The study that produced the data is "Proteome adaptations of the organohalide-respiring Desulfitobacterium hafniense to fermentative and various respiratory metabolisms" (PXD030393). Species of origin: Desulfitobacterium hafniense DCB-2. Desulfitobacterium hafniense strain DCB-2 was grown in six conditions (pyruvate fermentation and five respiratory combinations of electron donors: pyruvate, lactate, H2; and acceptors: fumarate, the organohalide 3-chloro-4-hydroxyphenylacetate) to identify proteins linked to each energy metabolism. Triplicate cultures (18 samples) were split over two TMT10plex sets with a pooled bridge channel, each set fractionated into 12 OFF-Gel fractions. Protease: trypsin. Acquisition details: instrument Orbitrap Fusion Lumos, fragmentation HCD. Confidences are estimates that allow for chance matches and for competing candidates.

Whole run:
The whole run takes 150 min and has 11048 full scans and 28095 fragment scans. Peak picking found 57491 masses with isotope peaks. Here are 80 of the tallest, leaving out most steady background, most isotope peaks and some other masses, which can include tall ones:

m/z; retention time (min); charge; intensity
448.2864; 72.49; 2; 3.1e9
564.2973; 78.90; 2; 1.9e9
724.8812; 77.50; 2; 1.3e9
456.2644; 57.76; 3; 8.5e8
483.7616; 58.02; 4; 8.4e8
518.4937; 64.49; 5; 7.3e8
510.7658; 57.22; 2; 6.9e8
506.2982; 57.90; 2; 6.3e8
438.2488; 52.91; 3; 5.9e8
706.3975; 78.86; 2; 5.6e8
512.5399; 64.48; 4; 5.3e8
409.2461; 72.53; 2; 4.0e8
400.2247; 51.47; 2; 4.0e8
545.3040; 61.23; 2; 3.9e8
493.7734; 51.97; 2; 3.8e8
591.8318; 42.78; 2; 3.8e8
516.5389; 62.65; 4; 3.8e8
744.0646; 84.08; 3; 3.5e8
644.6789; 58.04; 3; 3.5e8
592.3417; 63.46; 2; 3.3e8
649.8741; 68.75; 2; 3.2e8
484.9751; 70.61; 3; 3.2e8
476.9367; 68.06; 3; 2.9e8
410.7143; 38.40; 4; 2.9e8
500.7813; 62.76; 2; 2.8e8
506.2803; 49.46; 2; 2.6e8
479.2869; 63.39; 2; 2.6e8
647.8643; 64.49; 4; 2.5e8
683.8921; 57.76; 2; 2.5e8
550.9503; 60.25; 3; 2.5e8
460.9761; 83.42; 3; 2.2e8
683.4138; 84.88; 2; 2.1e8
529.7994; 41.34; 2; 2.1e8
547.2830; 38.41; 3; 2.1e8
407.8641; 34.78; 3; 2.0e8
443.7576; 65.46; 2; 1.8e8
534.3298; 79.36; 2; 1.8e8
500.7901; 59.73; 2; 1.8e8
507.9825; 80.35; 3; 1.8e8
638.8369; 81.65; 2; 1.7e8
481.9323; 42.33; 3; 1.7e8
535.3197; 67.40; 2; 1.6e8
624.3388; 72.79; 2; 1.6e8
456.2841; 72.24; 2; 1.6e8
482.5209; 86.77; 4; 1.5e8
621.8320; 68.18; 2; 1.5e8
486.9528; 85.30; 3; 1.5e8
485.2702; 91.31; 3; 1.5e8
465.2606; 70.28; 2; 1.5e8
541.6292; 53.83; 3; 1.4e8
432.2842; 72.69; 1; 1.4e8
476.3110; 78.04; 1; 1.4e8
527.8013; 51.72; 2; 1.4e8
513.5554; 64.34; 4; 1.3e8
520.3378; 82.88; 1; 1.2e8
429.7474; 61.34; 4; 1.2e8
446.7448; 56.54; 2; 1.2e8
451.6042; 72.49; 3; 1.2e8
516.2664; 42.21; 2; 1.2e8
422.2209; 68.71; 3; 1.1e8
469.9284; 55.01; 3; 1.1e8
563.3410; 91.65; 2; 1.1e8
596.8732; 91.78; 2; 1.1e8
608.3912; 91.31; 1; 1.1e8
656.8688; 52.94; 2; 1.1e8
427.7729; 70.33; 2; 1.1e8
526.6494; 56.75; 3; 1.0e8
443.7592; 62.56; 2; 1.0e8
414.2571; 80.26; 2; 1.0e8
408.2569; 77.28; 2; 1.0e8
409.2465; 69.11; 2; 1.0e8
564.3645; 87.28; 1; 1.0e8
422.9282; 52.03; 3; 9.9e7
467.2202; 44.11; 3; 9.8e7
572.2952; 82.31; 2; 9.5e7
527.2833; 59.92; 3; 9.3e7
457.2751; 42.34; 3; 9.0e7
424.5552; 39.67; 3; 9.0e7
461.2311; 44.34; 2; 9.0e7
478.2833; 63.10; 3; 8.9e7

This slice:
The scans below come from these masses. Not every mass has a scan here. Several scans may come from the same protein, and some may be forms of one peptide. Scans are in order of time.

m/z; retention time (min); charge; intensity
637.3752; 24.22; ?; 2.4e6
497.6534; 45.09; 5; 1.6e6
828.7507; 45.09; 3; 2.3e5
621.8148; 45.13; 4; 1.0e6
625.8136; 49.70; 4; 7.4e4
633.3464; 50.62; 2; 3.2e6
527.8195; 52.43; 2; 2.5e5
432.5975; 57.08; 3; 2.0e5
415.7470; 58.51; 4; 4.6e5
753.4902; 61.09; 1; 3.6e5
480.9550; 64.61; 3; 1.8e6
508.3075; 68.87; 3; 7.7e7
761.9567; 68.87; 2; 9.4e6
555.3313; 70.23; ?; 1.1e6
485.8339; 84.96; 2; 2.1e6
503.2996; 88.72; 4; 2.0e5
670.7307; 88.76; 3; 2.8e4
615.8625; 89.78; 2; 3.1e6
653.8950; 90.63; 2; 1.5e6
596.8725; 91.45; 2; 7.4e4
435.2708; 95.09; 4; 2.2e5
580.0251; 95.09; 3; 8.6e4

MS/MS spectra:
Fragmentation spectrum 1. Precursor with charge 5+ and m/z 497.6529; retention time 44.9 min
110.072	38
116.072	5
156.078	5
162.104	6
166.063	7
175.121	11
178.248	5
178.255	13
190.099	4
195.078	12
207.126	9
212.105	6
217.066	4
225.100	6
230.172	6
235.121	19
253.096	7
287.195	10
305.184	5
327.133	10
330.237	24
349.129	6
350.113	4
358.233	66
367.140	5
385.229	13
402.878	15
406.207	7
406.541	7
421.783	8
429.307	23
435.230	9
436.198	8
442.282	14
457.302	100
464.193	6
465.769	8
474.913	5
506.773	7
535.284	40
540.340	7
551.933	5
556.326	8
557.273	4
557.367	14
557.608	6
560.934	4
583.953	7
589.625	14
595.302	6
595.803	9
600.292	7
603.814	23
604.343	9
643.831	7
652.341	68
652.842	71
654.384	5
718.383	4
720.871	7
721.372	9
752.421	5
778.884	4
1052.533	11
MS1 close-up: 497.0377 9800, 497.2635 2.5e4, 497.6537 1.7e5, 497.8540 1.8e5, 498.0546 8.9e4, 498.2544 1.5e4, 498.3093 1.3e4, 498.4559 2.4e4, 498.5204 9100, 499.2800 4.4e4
Assignments: 175.121: y1 +R; 442.282: y4 +PIG; 556.326: y5 +N; 385.229: y7 2+ +GR; 506.773: y10 2+ +GGE; 535.284: y11 2+ +G; 603.814: y12 2+ +H; 402.878: y12 3+; 652.341: y13 2+ +P; 435.230: y13 3+; 720.871: y14 2+ +H; 557.273: y16 3+ +ND; 589.625: y17 3+ +P; 287.195: b1 +(tmt)-G; 358.233: b2 +A; 457.302: b3 +V; 604.343: b4 +M(ox); 718.383: b5 +N; 752.421: y7-NH3; 1052.533: y11-NH3; 595.302: y12-NH3 2+; 643.831: y13-NH3 2+; 540.340: b4-CH4SO; 654.384: b5-CH4SO; 330.237: a2; 429.307: a3; 207.126: internal-HP-CO; 212.105: internal-NP; 225.100: internal-DH-CO; 235.121: internal-HP; 253.096: internal-DH; 327.133: internal-PND; 367.140: internal-NDH; 464.193: internal-PNDH; 110.072: immonium H; 230.172: intact tag; 557.608: y16 3+ 13C; 595.803: y12-NH3 2+ 13C; 652.842: y13 2+ 13C; 721.372: y14 2+ 13C
Putative IDs:
1. (tmt)-GAVM(ox)NPNDHPHGGGEGRNPIGR (99%)
From: Large ribosomal subunit protein uL2 (rplB, B8G1W9)

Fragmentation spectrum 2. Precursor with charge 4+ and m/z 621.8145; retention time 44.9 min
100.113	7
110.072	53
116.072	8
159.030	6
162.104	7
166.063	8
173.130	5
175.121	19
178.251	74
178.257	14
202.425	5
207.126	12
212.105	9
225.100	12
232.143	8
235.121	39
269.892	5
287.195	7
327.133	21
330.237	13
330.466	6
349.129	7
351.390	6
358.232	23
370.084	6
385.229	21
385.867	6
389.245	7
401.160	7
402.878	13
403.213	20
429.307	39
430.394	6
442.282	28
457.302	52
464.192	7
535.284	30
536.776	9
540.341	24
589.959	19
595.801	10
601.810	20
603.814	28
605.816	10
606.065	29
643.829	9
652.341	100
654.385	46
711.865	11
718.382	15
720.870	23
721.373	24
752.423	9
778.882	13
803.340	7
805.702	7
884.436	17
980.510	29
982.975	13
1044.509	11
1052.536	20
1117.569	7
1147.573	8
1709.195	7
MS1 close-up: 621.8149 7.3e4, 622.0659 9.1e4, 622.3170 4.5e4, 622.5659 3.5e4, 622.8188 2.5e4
Same neutral mass as scan 1, at another charge and at about the same time. Recurring here: that scan's y1, y4, y7 2+, y11 2+, y12 2+, y12 3+, y13 2+ and y14 2+.
Assignments: 175.121: y1 +R; 232.143: y2 +G; 442.282: y4 +PI; 385.229: y7 2+ +GRN; 535.284: y11 2+; 603.814: y12 2+ +H; 402.878: y12 3+; 652.341: y13 2+ +P; 720.870: y14 2+ +H; 287.195: b1 +(tmt)-G; 358.232: b2 +A; 457.302: b3 +V; 718.382: b5 +M(ox)N; 1044.509: b8 +PND; 752.423: y7-NH3; 1052.536: y11-NH3; 643.829: y13-NH3 2+; 711.865: y14-H2O 2+; 540.341: b4-CH4SO; 654.385: b5-CH4SO; 980.510: b8-CH4SO; 1117.569: b9-CH4SO; 330.237: a2; 429.307: a3; 605.816: prec-CH4SO 4+; 207.126: internal-HP-CO; 212.105: internal-NP; 235.121: internal-HP; 327.133: internal-PND; 464.192: internal-PNDH; 110.072: immonium H; 606.065: prec-CH4SO 4+ 13C; 721.373: y14 2+ 13C
Putative IDs:
1. (tmt)-GAVM(ox)NPNDHPHGGGEGRNPIGR (99%)
From: Large ribosomal subunit protein uL2 (rplB, B8G1W9)

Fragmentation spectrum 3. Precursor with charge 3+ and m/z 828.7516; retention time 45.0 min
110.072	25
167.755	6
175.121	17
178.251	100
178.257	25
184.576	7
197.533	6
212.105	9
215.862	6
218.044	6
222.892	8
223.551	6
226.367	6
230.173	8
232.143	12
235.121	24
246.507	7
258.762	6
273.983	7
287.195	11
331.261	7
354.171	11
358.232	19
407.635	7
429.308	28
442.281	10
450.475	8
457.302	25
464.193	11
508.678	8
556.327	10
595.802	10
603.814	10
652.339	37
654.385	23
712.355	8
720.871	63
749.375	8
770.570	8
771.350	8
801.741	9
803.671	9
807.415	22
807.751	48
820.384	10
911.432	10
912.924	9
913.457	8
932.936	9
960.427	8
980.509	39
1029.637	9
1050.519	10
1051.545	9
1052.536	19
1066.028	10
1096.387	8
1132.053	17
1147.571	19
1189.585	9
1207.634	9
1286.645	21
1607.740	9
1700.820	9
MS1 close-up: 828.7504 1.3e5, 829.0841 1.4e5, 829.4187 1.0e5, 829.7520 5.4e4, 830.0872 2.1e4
Same neutral mass as scan 2, at another charge and at about the same time. Shared peaks include that scan's b2, b3, y1, y2, y4, y12 2+, y13 2+ and y14 2+.
Assignments: 175.121: y1 +R; 232.143: y2 +G; 442.281: y4 +PI; 556.327: y5 +N; 603.814: y12 2+; 652.339: y13 2+ +P; 720.871: y14 2+ +H; 287.195: b1 +(tmt)-G; 358.232: b2 +A; 457.302: b3 +V; 1051.545: y11-H2O; 1052.536: y11-NH3; 1189.585: y12-NH3; 1286.645: y13-NH3; 712.355: y14-NH3 2+; 654.385: b5-CH4SO; 980.509: b8-CH4SO; 429.308: a3; 807.415: prec-CH4SO 3+; 464.193: internal-PNDH; 110.072: immonium H; 230.173: intact tag; 807.751: prec-CH4SO 3+ 13C
Putative IDs:
1. (tmt)-GAVM(ox)NPNDHPHGGGEGRNPIGR (90%)
From: Large ribosomal subunit protein uL2 (rplB, B8G1W9)

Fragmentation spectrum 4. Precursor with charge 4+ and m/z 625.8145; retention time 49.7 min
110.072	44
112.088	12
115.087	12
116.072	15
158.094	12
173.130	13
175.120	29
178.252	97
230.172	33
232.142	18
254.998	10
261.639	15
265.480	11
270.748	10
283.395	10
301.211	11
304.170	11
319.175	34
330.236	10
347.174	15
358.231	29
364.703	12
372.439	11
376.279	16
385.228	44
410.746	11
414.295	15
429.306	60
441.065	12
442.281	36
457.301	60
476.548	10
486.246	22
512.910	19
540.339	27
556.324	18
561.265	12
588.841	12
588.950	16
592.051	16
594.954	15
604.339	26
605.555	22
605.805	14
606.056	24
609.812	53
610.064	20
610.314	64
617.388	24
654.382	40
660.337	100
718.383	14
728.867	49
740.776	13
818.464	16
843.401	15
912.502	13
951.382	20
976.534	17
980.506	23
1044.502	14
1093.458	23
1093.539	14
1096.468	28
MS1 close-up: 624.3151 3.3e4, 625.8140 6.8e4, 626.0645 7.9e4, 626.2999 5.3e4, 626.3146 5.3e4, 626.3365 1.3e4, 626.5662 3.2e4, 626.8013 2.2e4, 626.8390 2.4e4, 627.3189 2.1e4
Assignments: 175.120: y1 +R; 232.142: y2 +G; 442.281: y4 +PI; 556.324: y5 +N; 385.228: y7 2+ +GR; 319.175: y9 3+ +GE; 660.337: y13 2+; 728.867: y14 2+ +H; 486.246: y14 3+; 843.401: y16 2+ +ND; 594.954: y17 3+ +P; 358.231: b2 +(tmt)-GA; 457.301: b3 +V; 604.339: b4 +M(ox); 718.383: b5 +N; 1044.502: b8 +PND; 158.094: y1-NH3; 540.339: b4-CH4SO; 654.382: b5-CH4SO; 980.506: b8-CH4SO; 330.236: a2; 429.306: a3; 609.812: prec-CH4SO 4+; 110.072: immonium H; 112.088: immonium R-NH3; 230.172: intact tag; 610.064: prec-CH4SO 4+ 13C
Putative IDs:
1. (tmt)-GAVM(ox)NPNDHP(ox)HGGGEGRNPIGR (35%)
2. (tmt)-GAVM(ox)NPNDHPH(ox)GGGEGRNPIGR (35%)
3. anything else (30%)
From: Large ribosomal subunit protein uL2 (rplB, B8G1W9), if the peptide is right

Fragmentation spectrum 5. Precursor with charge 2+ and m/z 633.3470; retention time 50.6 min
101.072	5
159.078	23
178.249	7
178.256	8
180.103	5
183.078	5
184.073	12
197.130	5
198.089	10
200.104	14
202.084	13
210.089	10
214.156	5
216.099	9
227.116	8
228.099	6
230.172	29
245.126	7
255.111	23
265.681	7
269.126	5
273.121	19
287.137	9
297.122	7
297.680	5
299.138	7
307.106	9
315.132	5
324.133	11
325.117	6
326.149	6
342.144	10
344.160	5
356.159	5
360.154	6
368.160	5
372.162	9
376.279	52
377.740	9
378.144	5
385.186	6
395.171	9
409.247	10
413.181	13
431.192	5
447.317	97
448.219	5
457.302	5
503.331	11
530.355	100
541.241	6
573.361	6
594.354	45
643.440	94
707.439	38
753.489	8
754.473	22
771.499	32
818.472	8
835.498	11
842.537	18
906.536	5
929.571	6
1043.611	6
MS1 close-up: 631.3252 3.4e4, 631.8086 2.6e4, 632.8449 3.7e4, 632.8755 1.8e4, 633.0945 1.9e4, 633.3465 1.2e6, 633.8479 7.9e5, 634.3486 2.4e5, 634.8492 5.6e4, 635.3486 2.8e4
Assignments: 376.279: y1 +K(tmt); 447.317: y2 +A; 594.354: y3 +M(ox); 707.439: y4 +L; 835.498: y5 +Q; 906.536: y6 +A; 159.078: b2 +SA; 216.099: b3 +G; 273.121: b4 +G; 360.154: b5 +S; 431.192: b6 +A; 530.355: y3-CH4SO; 643.440: y4-CH4SO; 771.499: y5-CH4SO; 818.472: y5-NH3; 842.537: y6-CH4SO; 929.571: y7-CH4SO; 1043.611: y9-CH4SO; 198.089: b3-H2O; 255.111: b4-H2O; 342.144: b5-H2O; 413.181: b6-H2O; 541.241: b7-H2O; 245.126: a4; 184.073: internal-GGS-H2O; 202.084: internal-GGS; 269.126: internal-SAQ-H2O; 287.137: internal-SAQ; 344.160: internal-GSAQ; 101.072: immonium Q; 230.172: intact tag
Putative IDs:
1. SAGGSAQLM(ox)AK(tmt) (99%)
From: Large ribosomal subunit protein uL2 (rplB, B8G1W9)

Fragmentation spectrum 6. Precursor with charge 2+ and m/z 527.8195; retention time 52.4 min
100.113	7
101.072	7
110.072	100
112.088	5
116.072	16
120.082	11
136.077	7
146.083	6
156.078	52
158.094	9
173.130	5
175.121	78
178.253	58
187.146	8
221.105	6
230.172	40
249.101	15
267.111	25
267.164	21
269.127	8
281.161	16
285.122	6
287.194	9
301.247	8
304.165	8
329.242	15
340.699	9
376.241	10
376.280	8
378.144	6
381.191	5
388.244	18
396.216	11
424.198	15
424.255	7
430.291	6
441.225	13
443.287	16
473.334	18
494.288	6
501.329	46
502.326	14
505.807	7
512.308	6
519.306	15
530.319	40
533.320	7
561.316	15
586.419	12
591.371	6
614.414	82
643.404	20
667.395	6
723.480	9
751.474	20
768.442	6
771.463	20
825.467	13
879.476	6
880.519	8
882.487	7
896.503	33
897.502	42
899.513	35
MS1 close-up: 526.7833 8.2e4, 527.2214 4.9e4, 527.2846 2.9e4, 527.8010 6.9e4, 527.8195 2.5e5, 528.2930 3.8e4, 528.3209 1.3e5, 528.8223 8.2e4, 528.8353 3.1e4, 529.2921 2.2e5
Assignments: 175.121: y1 +R; 304.165: y2 +E; 441.225: y3 +H; 667.395: y5 +LL; 768.442: y6 +T; 287.194: b1 +(tmt)-G; 388.244: b2 +T; 501.329: b3 +L; 614.414: b4 +L; 751.474: b5 +H; 376.241: b5 2+; 880.519: b6 +E; 158.094: y1-NH3; 424.198: y3-NH3; 473.334: a3; 586.419: a4; 723.480: a5; 519.306: prec-NH3 2+; 110.072: immonium H; 112.088: immonium R-NH3; 230.172: intact tag
Putative IDs:
1. (tmt)-GTLLHER (98%)
From: ABC transporter related (Dhaf_2849, B8FXF3)

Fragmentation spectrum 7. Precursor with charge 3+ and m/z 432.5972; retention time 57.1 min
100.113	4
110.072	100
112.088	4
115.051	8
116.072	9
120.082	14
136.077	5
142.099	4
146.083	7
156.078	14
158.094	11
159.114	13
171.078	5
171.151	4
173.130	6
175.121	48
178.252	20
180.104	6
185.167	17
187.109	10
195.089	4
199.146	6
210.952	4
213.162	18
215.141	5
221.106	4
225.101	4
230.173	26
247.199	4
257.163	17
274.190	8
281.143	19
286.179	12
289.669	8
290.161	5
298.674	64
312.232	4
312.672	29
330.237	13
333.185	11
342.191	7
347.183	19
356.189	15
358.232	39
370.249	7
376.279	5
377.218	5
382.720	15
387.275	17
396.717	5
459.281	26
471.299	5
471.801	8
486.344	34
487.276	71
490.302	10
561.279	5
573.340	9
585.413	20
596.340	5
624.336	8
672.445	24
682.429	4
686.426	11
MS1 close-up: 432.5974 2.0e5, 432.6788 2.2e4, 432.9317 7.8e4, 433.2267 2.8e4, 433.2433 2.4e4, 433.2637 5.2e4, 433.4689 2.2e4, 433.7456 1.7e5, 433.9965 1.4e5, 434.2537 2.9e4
Assignments: 175.121: y1 +R; 274.190: y2 +V; 387.275: y3 +L; 486.344: y4 +V; 585.413: y5 +V; 672.445: y6 +S; 358.232: b1 +(tmt)-Q; 487.276: b2 +E; 624.336: b3 +H; 312.672: b3 2+; 356.189: b4 2+ +S; 158.094: y1-NH3; 257.163: y2-NH3; 370.249: y3-NH3; 347.183: b4-H2O 2+; 396.717: b5-H2O 2+; 330.237: a1; 459.281: a2; 596.340: a3; 159.114: internal-SV-CO; 171.151: internal-VV-CO; 185.167: internal-VL-CO; 187.109: internal-SV; 199.146: internal-VV; 213.162: internal-VL; 225.101: internal-HS; 286.179: internal-SVV; 312.232: internal-VVL; 110.072: immonium H; 112.088: immonium R-NH3; 230.173: intact tag
Putative IDs:
1. (tmt)-QEHSVVLVR (99%)
From: Small ribosomal subunit protein uS12 (rpsL, B8G1W1)

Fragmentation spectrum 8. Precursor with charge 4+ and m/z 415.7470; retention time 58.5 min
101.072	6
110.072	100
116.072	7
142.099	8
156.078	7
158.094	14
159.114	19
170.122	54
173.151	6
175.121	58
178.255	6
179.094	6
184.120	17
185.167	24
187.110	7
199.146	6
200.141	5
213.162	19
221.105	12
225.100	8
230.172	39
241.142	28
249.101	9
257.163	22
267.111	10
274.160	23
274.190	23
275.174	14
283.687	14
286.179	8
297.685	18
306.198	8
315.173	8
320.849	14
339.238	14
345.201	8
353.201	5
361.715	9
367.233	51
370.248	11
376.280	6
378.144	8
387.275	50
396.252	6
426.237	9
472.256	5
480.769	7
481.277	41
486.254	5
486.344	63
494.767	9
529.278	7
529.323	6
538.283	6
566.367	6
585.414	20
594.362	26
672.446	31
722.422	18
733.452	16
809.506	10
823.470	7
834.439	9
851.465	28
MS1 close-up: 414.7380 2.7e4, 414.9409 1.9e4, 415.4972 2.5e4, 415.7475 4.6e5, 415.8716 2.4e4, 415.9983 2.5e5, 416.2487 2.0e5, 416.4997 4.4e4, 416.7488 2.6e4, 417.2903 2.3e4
Against scan 7, the neutral mass is about 364.19 Da heavier. Shared peaks include scan 7's y1, y2, y3, y4, y5 and y6. Shifted by that mass, divided by the ion's charge: scan 7's b1 to 722.422 (b4 here), b2 to 851.465 (b5 here), b3 2+ to 494.767 (b6 2+ here), b4 2+ to 538.283 (b7 2+ here).
Assignments: 175.121: y1 +R; 274.190: y2 +V; 387.275: y3 +L; 486.344: y4 +V; 585.414: y5 +V; 672.446: y6 +S; 809.506: y7 +H; 367.233: b1 +(tmt)-H; 184.120: b1 2+; 481.277: b2 +N; 241.142: b2 2+; 594.362: b3 +L; 297.685: b3 2+; 722.422: b4 +Q; 361.715: b4 2+; 851.465: b5 +E; 426.237: b5 2+; 494.767: b6 2+ +H; 538.283: b7 2+ +S; 158.094: y1-NH3; 257.163: y2-NH3; 370.248: y3-NH3; 396.252: y7-H2O 2+; 353.201: b4-NH3 2+; 834.439: b5-NH3; 486.254: b6-NH3 2+; 529.278: b7-H2O 2+; 339.238: a1; 566.367: a3; 823.470: a5; 159.114: internal-SV-CO; 185.167: internal-VL-CO; 187.110: internal-SV; 199.146: internal-VV; 213.162: internal-VL; 225.100: internal-HS; 249.101: internal-EH-H2O; 267.111: internal-EH; 286.179: internal-SVV; 101.072: immonium Q; 110.072: immonium H; 230.172: intact tag
Putative IDs:
1. (tmt)-HNLQEHSVVLVR (99%)
From: Small ribosomal subunit protein uS12 (rpsL, B8G1W1)

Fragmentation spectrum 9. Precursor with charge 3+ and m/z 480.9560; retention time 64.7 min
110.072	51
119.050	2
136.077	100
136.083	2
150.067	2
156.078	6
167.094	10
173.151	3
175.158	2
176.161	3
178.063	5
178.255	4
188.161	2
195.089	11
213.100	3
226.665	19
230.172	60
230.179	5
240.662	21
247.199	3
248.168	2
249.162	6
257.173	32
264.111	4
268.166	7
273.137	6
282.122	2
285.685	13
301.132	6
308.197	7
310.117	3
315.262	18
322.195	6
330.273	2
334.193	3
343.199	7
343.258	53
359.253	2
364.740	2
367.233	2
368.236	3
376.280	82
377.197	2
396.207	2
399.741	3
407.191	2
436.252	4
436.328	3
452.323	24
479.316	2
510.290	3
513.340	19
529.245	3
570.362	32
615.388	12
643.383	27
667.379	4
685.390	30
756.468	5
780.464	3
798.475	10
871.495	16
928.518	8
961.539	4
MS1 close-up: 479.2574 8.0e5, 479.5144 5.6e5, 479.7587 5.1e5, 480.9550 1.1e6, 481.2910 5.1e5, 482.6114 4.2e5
Assignments: 376.280: y1 +K(tmt); 513.340: y2 +H; 257.173: y2 2+; 570.362: y3 +G; 285.685: y3 2+; 685.390: y4 +D; 343.199: y4 2+; 798.475: y5 +L; 399.741: y5 2+; 961.539: y6 +Y; 343.258: b1 +(tmt)-L; 240.662: b2 2+ +H; 643.383: b3 +Y; 322.195: b3 2+; 756.468: b4 +L; 871.495: b5 +D; 436.252: b5 2+; 928.518: b6 +G; 359.253: y1-NH3; 667.379: y4-H2O; 334.193: y4-H2O 2+; 780.464: y5-H2O; 315.262: a1; 452.323: a2; 615.388: a3; 167.094: internal-GH-CO; 195.089: internal-GH; 273.137: internal-HY-CO; 301.132: internal-HY; 310.117: internal-DGH; 529.245: internal-HYLD; 110.072: immonium H; 136.077: immonium Y; 230.172: intact tag
Putative IDs:
1. (tmt)-LHYLDGHK(tmt) (99%)
From: Large ribosomal subunit protein uL2 (rplB, B8G1W9)

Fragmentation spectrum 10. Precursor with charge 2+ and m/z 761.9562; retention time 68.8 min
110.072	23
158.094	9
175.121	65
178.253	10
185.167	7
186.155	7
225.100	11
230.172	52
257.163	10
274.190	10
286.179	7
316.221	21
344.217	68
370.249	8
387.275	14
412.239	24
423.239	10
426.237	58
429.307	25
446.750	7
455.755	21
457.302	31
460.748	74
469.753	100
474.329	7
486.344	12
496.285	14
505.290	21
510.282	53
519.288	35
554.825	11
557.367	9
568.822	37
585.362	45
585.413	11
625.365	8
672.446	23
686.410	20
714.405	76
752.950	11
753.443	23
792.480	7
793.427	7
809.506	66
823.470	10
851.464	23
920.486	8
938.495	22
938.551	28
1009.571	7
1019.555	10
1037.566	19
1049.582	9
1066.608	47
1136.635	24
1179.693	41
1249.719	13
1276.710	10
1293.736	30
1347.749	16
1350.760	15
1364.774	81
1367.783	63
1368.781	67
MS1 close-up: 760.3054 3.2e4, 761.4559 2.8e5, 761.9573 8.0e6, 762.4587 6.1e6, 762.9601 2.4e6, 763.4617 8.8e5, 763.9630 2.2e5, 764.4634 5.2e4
Relative to scan 8, this peptide measures about 137.06 Da lighter. Shared peaks include that scan's y1, y2, y3, y4, y5, y6 and y7. Moved by the same mass, divided by the ion's charge: scan 8's b2 to 344.217 (b1 here), b3 to 457.302 (b2 here), b4 to 585.362 (b3 here), b5 to 714.405 (b4 here), b6 2+ to 426.237 (b5 2+ here).
Assignments: 175.121: y1 +R; 274.190: y2 +V; 387.275: y3 +L; 486.344: y4 +V; 585.413: y5 +V; 672.446: y6 +S; 809.506: y7 +H; 938.551: y8 +E; 1066.608: y9 +Q; 1179.693: y10 +L; 344.217: b1 +(tmt)-N; 457.302: b2 +L; 585.362: b3 +Q; 714.405: b4 +E; 851.464: b5 +H; 426.237: b5 2+; 938.495: b6 +S; 469.753: b6 2+; 1037.566: b7 +V; 519.288: b7 2+; 1136.635: b8 +V; 568.822: b8 2+; 1249.719: b9 +L; 625.365: b9 2+; 158.094: y1-NH3; 257.163: y2-NH3; 370.249: y3-NH3; 792.480: y7-NH3; 1049.582: y9-NH3; 920.486: b6-H2O; 460.748: b6-H2O 2+; 1019.555: b7-H2O; 510.282: b7-H2O 2+; 316.221: a1; 429.307: a2; 557.367: a3; 686.410: a4; 823.470: a5; 1009.571: a7; 752.950: prec-H2O 2+; 753.443: prec-NH3 2+; 225.100: internal-HS; 286.179: internal-SVV; 423.239: internal-HSVV; 110.072: immonium H; 230.172: intact tag
Putative IDs:
1. (tmt)-NLQEHSVVLVR (99%)
From: Small ribosomal subunit protein uS12 (rpsL, B8G1W1)

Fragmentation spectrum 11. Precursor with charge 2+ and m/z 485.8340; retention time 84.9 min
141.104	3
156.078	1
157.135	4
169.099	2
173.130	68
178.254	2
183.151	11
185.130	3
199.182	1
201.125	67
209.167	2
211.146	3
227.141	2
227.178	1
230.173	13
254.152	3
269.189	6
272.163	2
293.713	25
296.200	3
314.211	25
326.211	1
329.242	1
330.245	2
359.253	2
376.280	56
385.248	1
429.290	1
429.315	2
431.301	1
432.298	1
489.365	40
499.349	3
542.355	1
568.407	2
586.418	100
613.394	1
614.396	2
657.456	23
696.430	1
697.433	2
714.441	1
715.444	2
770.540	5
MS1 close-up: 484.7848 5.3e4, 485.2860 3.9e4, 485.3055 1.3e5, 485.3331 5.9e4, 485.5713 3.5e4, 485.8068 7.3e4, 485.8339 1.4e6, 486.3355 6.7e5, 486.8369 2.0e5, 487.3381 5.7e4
Assignments: 376.280: y1 +K(tmt); 489.365: y2 +L; 586.418: y3 +P; 657.456: y4 +A; 770.540: y5 +L; 201.125: b2 +SL; 314.211: b3 +L; 385.248: b4 +A; 359.253: y1-NH3; 568.407: y3-H2O; 296.200: b3-H2O; 173.130: a2; 141.104: internal-AP-CO; 157.135: internal-LA-CO; 169.099: internal-AP; 183.151: internal-PL-CO; 185.130: internal-LA; 199.182: internal-LL-CO; 211.146: internal-PL; 227.178: internal-LL; 230.173: intact tag
Putative IDs:
1. SLLAPLK(tmt) (98%)
From: Large ribosomal subunit protein uL2 (rplB, B8G1W9)

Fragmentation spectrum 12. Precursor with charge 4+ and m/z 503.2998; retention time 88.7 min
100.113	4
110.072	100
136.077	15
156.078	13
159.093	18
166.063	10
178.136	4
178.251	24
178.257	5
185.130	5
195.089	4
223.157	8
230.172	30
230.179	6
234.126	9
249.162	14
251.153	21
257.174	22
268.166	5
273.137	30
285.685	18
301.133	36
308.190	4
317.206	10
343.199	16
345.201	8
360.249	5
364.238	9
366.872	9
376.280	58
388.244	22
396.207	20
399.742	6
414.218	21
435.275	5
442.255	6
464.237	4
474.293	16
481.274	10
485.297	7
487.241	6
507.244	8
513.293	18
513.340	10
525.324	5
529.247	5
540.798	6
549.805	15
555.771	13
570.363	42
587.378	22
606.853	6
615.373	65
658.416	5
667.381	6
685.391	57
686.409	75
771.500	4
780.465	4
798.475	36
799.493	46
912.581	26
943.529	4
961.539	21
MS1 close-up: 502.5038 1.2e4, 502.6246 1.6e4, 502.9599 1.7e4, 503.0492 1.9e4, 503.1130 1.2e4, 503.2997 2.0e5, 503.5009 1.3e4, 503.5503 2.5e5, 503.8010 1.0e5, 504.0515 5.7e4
Compared with scan 9, this peptide measures about 569.32 Da heavier. Shared peaks include that scan's y2 2+, y3, y3 2+, y4, y4 2+, y5, y5 2+ and y6. Moved by the same mass, divided by the ion's charge: scan 9's b1 to 912.581 (b7 here), b2 2+ to 525.324 (b8 2+ here), b3 2+ to 606.853 (b9 2+ here).
Assignments: 376.280: y1 +K(tmt); 513.340: y2 +H; 257.174: y2 2+; 570.363: y3 +G; 285.685: y3 2+; 685.391: y4 +D; 343.199: y4 2+; 798.475: y5 +L; 399.742: y5 2+; 961.539: y6 +Y; 481.274: y6 2+; 549.805: y7 2+ +H; 366.872: y7 3+; 317.206: b1 +(tmt)-S; 388.244: b2 +A; 615.373: b4 +NI; 686.409: b5 +A; 799.493: b6 +L; 912.581: b7 +L; 525.324: b8 2+ +H; 606.853: b9 2+ +Y; 667.381: y4-H2O; 780.465: y5-H2O; 943.529: y6-H2O; 540.798: y7-H2O 2+; 360.249: a2; 474.293: a3; 587.378: a4; 658.416: a5; 771.500: a6; 185.130: internal-IA; 195.089: internal-GH; 223.157: internal-LH-CO; 251.153: internal-LH; 273.137: internal-HY-CO; 301.133: internal-HY; 364.238: internal-LLH; 414.218: internal-LHY; 435.275: internal-ALLH; 529.247: internal-HYLD; 110.072: immonium H; 136.077: immonium Y; 230.172: intact tag
Putative IDs:
1. (tmt)-SANIALLHYLDGHK(tmt) (99%)
From: Large ribosomal subunit protein uL2 (rplB, B8G1W9)

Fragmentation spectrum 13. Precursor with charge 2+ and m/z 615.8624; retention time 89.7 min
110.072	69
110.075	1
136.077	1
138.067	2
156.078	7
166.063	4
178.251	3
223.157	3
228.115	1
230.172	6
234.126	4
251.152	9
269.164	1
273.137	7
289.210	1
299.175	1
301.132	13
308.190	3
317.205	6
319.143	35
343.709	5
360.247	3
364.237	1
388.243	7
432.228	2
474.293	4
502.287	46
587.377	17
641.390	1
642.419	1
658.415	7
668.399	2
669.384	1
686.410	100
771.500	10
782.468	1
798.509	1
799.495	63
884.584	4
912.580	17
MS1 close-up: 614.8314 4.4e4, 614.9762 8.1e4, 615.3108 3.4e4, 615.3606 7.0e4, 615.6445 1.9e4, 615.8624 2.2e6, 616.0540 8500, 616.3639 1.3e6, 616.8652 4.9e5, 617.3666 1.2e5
Relative to scan 12, the neutral mass is about 779.46 Da lighter. The peaks in common include scan 12's b1, b2, b5, b6 and b7.
Assignments: 319.143: y2 +HY; 432.228: y3 +L; 317.205: b1 +(tmt)-S; 388.243: b2 +A; 502.287: b3 +N; 686.410: b5 +IA; 799.495: b6 +L; 912.580: b7 +L; 301.132: y2-H2O; 668.399: b5-H2O; 669.384: b5-NH3; 782.468: b6-NH3; 289.210: a1; 360.247: a2; 474.293: a3; 658.415: a5; 771.500: a6; 884.584: a7; 223.157: internal-LH-CO; 251.152: internal-LH; 299.175: internal-ANI; 364.237: internal-LLH; 110.072: immonium H; 136.077: immonium Y; 230.172: intact tag
Putative IDs:
1. (tmt)-SANIALLHY (99%)
From: Large ribosomal subunit protein uL2 (rplB, B8G1W9)

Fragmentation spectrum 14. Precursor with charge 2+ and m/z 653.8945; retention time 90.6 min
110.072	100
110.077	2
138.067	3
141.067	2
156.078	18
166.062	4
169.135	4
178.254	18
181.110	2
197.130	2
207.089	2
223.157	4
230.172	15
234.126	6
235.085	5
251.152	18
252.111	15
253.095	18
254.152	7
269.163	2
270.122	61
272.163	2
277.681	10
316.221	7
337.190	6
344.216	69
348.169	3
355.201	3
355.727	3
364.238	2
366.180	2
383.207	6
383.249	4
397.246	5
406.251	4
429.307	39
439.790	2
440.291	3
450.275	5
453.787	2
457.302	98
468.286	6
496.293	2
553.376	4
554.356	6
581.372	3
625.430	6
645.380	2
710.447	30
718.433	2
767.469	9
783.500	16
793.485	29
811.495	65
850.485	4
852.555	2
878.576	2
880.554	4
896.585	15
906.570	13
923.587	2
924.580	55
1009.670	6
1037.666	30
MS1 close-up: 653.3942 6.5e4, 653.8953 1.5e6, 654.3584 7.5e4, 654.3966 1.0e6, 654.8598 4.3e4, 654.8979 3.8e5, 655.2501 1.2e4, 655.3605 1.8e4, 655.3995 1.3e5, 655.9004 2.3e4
Assignments: 270.122: y2 +HN; 383.207: y3 +L; 496.293: y4 +L; 850.485: y8; 344.216: b1 +(tmt)-N; 457.302: b2 +I; 554.356: b3 +P; 710.447: b5 +VG; 811.495: b6 +T; 924.580: b7 +L; 1037.666: b8 +L; 252.111: y2-H2O; 253.095: y2-NH3; 366.180: y3-NH3; 793.485: b6-H2O; 906.570: b7-H2O; 316.221: a1; 429.307: a2; 783.500: a6; 896.585: a7; 1009.670: a8; 645.380: prec-NH3 2+; 169.135: internal-PV-CO; 197.130: internal-PV; 223.157: internal-LH-CO; 251.152: internal-LH; 254.152: internal-PVG; 272.163: internal-GTL; 355.201: internal-PVGT; 364.238: internal-LLH; 468.286: internal-PVGTL; 581.372: internal-PVGTLL; 110.072: immonium H; 230.172: intact tag
Putative IDs:
1. (tmt)-NIPVGTLLHN (99%)
From: Large ribosomal subunit protein uL2 (rplB, B8G1W9)

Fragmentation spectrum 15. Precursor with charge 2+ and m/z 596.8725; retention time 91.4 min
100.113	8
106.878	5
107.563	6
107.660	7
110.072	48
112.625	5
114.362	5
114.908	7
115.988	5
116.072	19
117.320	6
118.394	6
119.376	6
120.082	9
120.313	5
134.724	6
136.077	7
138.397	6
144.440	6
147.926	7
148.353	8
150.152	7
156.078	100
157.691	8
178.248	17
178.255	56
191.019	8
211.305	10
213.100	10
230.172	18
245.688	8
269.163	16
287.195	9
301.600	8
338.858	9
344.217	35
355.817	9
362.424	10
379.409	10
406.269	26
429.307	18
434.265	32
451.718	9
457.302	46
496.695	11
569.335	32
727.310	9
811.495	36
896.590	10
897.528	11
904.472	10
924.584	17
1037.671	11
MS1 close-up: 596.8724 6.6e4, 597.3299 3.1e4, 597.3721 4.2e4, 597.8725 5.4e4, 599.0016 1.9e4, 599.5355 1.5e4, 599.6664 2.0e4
Compared with scan 14, this peptide measures about 114.04 Da lighter. The peaks in common include that scan's b1, b2, b6, b7 and b8. Shifted by that mass: that scan's y2 to 156.078 (y1 here), y3 to 269.163 (y2 here).
Assignments: 156.078: y1 +H; 269.163: y2 +L; 344.217: b1 +(tmt)-N; 457.302: b2 +I; 811.495: b6; 924.584: b7 +L; 1037.671: b8 +L; 429.307: a2; 896.590: a7; 110.072: immonium H; 230.172: intact tag
Putative IDs:
1. (tmt)-NIPVGTLLH (98%)
From: Large ribosomal subunit protein uL2 (rplB, B8G1W9)

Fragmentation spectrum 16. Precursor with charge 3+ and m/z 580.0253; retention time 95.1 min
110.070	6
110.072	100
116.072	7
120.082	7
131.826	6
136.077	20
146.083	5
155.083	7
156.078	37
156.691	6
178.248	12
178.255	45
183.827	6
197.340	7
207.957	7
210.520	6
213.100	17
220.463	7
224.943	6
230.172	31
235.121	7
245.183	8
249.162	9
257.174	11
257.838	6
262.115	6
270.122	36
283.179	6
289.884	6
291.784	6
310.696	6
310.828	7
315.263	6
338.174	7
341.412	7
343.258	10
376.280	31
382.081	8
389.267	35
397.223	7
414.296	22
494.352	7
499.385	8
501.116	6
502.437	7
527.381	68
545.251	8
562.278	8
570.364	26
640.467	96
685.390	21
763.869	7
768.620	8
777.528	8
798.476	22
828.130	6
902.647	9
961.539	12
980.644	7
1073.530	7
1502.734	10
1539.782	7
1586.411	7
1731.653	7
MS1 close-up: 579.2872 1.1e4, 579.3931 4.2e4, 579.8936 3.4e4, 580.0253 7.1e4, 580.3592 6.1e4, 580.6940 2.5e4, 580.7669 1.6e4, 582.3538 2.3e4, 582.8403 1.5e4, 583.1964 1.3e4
Against scan 12, the neutral mass is about 272.12 Da lighter. The peaks in common include scan 12's y1, y2 2+, y3, y4, y5 and y6. Shifted by that mass, divided by the ion's charge: scan 12's b4 to 343.258 (b1 here), b5 to 414.296 (b2 here), b6 to 527.381 (b3 here), b7 to 640.467 (b4 here), b8 2+ to 389.267 (b5 2+ here).
Assignments: 376.280: y1 +K(tmt); 257.174: y2 2+ +H; 570.364: y3 +G; 685.390: y4 +D; 798.476: y5 +L; 961.539: y6 +Y; 343.258: b1 +(tmt)-I; 414.296: b2 +A; 527.381: b3 +L; 640.467: b4 +L; 777.528: b5 +H; 389.267: b5 2+; 315.263: a1; 499.385: a3; 110.072: immonium H; 136.077: immonium Y; 230.172: intact tag
Putative IDs:
1. (tmt)-IALLHYLDGHK(tmt) (99%)
From: Large ribosomal subunit protein uL2 (rplB, B8G1W9)

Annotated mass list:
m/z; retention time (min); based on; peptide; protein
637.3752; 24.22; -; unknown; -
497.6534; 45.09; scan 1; (tmt)-GAVM(ox)NPNDHPHGGGEGRNPIGR; rplB
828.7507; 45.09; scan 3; (tmt)-GAVM(ox)NPNDHPHGGGEGRNPIGR; rplB
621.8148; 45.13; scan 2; (tmt)-GAVM(ox)NPNDHPHGGGEGRNPIGR; rplB
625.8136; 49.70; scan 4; (tmt)-GAVM(ox)NPNDHP(ox)HGGGEGRNPIGR (only a guess); rplB, if the peptide is right
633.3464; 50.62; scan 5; SAGGSAQLM(ox)AK(tmt); rplB
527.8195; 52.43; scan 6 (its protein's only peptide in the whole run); (tmt)-GTLLHER; ABC transporter related (B8FXF3) (rests on one peptide)
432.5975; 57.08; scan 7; (tmt)-QEHSVVLVR; rpsL
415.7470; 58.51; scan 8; (tmt)-HNLQEHSVVLVR; rpsL
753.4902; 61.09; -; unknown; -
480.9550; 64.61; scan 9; (tmt)-LHYLDGHK(tmt); rplB
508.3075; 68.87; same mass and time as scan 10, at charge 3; (tmt)-NLQEHSVVLVR; rpsL
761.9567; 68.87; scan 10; (tmt)-NLQEHSVVLVR; rpsL
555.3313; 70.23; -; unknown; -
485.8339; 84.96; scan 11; SLLAPLK(tmt); rplB
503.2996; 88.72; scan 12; (tmt)-SANIALLHYLDGHK(tmt); rplB
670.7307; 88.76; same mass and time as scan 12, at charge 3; (tmt)-SANIALLHYLDGHK(tmt); rplB
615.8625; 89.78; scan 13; (tmt)-SANIALLHY; rplB
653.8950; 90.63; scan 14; (tmt)-NIPVGTLLHN; rplB
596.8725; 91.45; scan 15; (tmt)-NIPVGTLLH; rplB
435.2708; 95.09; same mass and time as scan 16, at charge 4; (tmt)-IALLHYLDGHK(tmt); rplB
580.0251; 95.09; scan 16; (tmt)-IALLHYLDGHK(tmt); rplB

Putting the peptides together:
- Scans 1, 2, 3, 5, 9, 11, 12, 13, 14, 15 and 16: 9 peptides of Large ribosomal subunit protein uL2 (rplB, B8G1W9). These scans cover residues 32-38, 88-101, 134-143, 157-167 and 222-243 of its 276 residues. Scan 4 may belong here too.
- Scans 7, 8 and 10: 3 peptides of Small ribosomal subunit protein uS12 (rpsL, B8G1W1). These scans cover residues 86-97 of its 140 residues.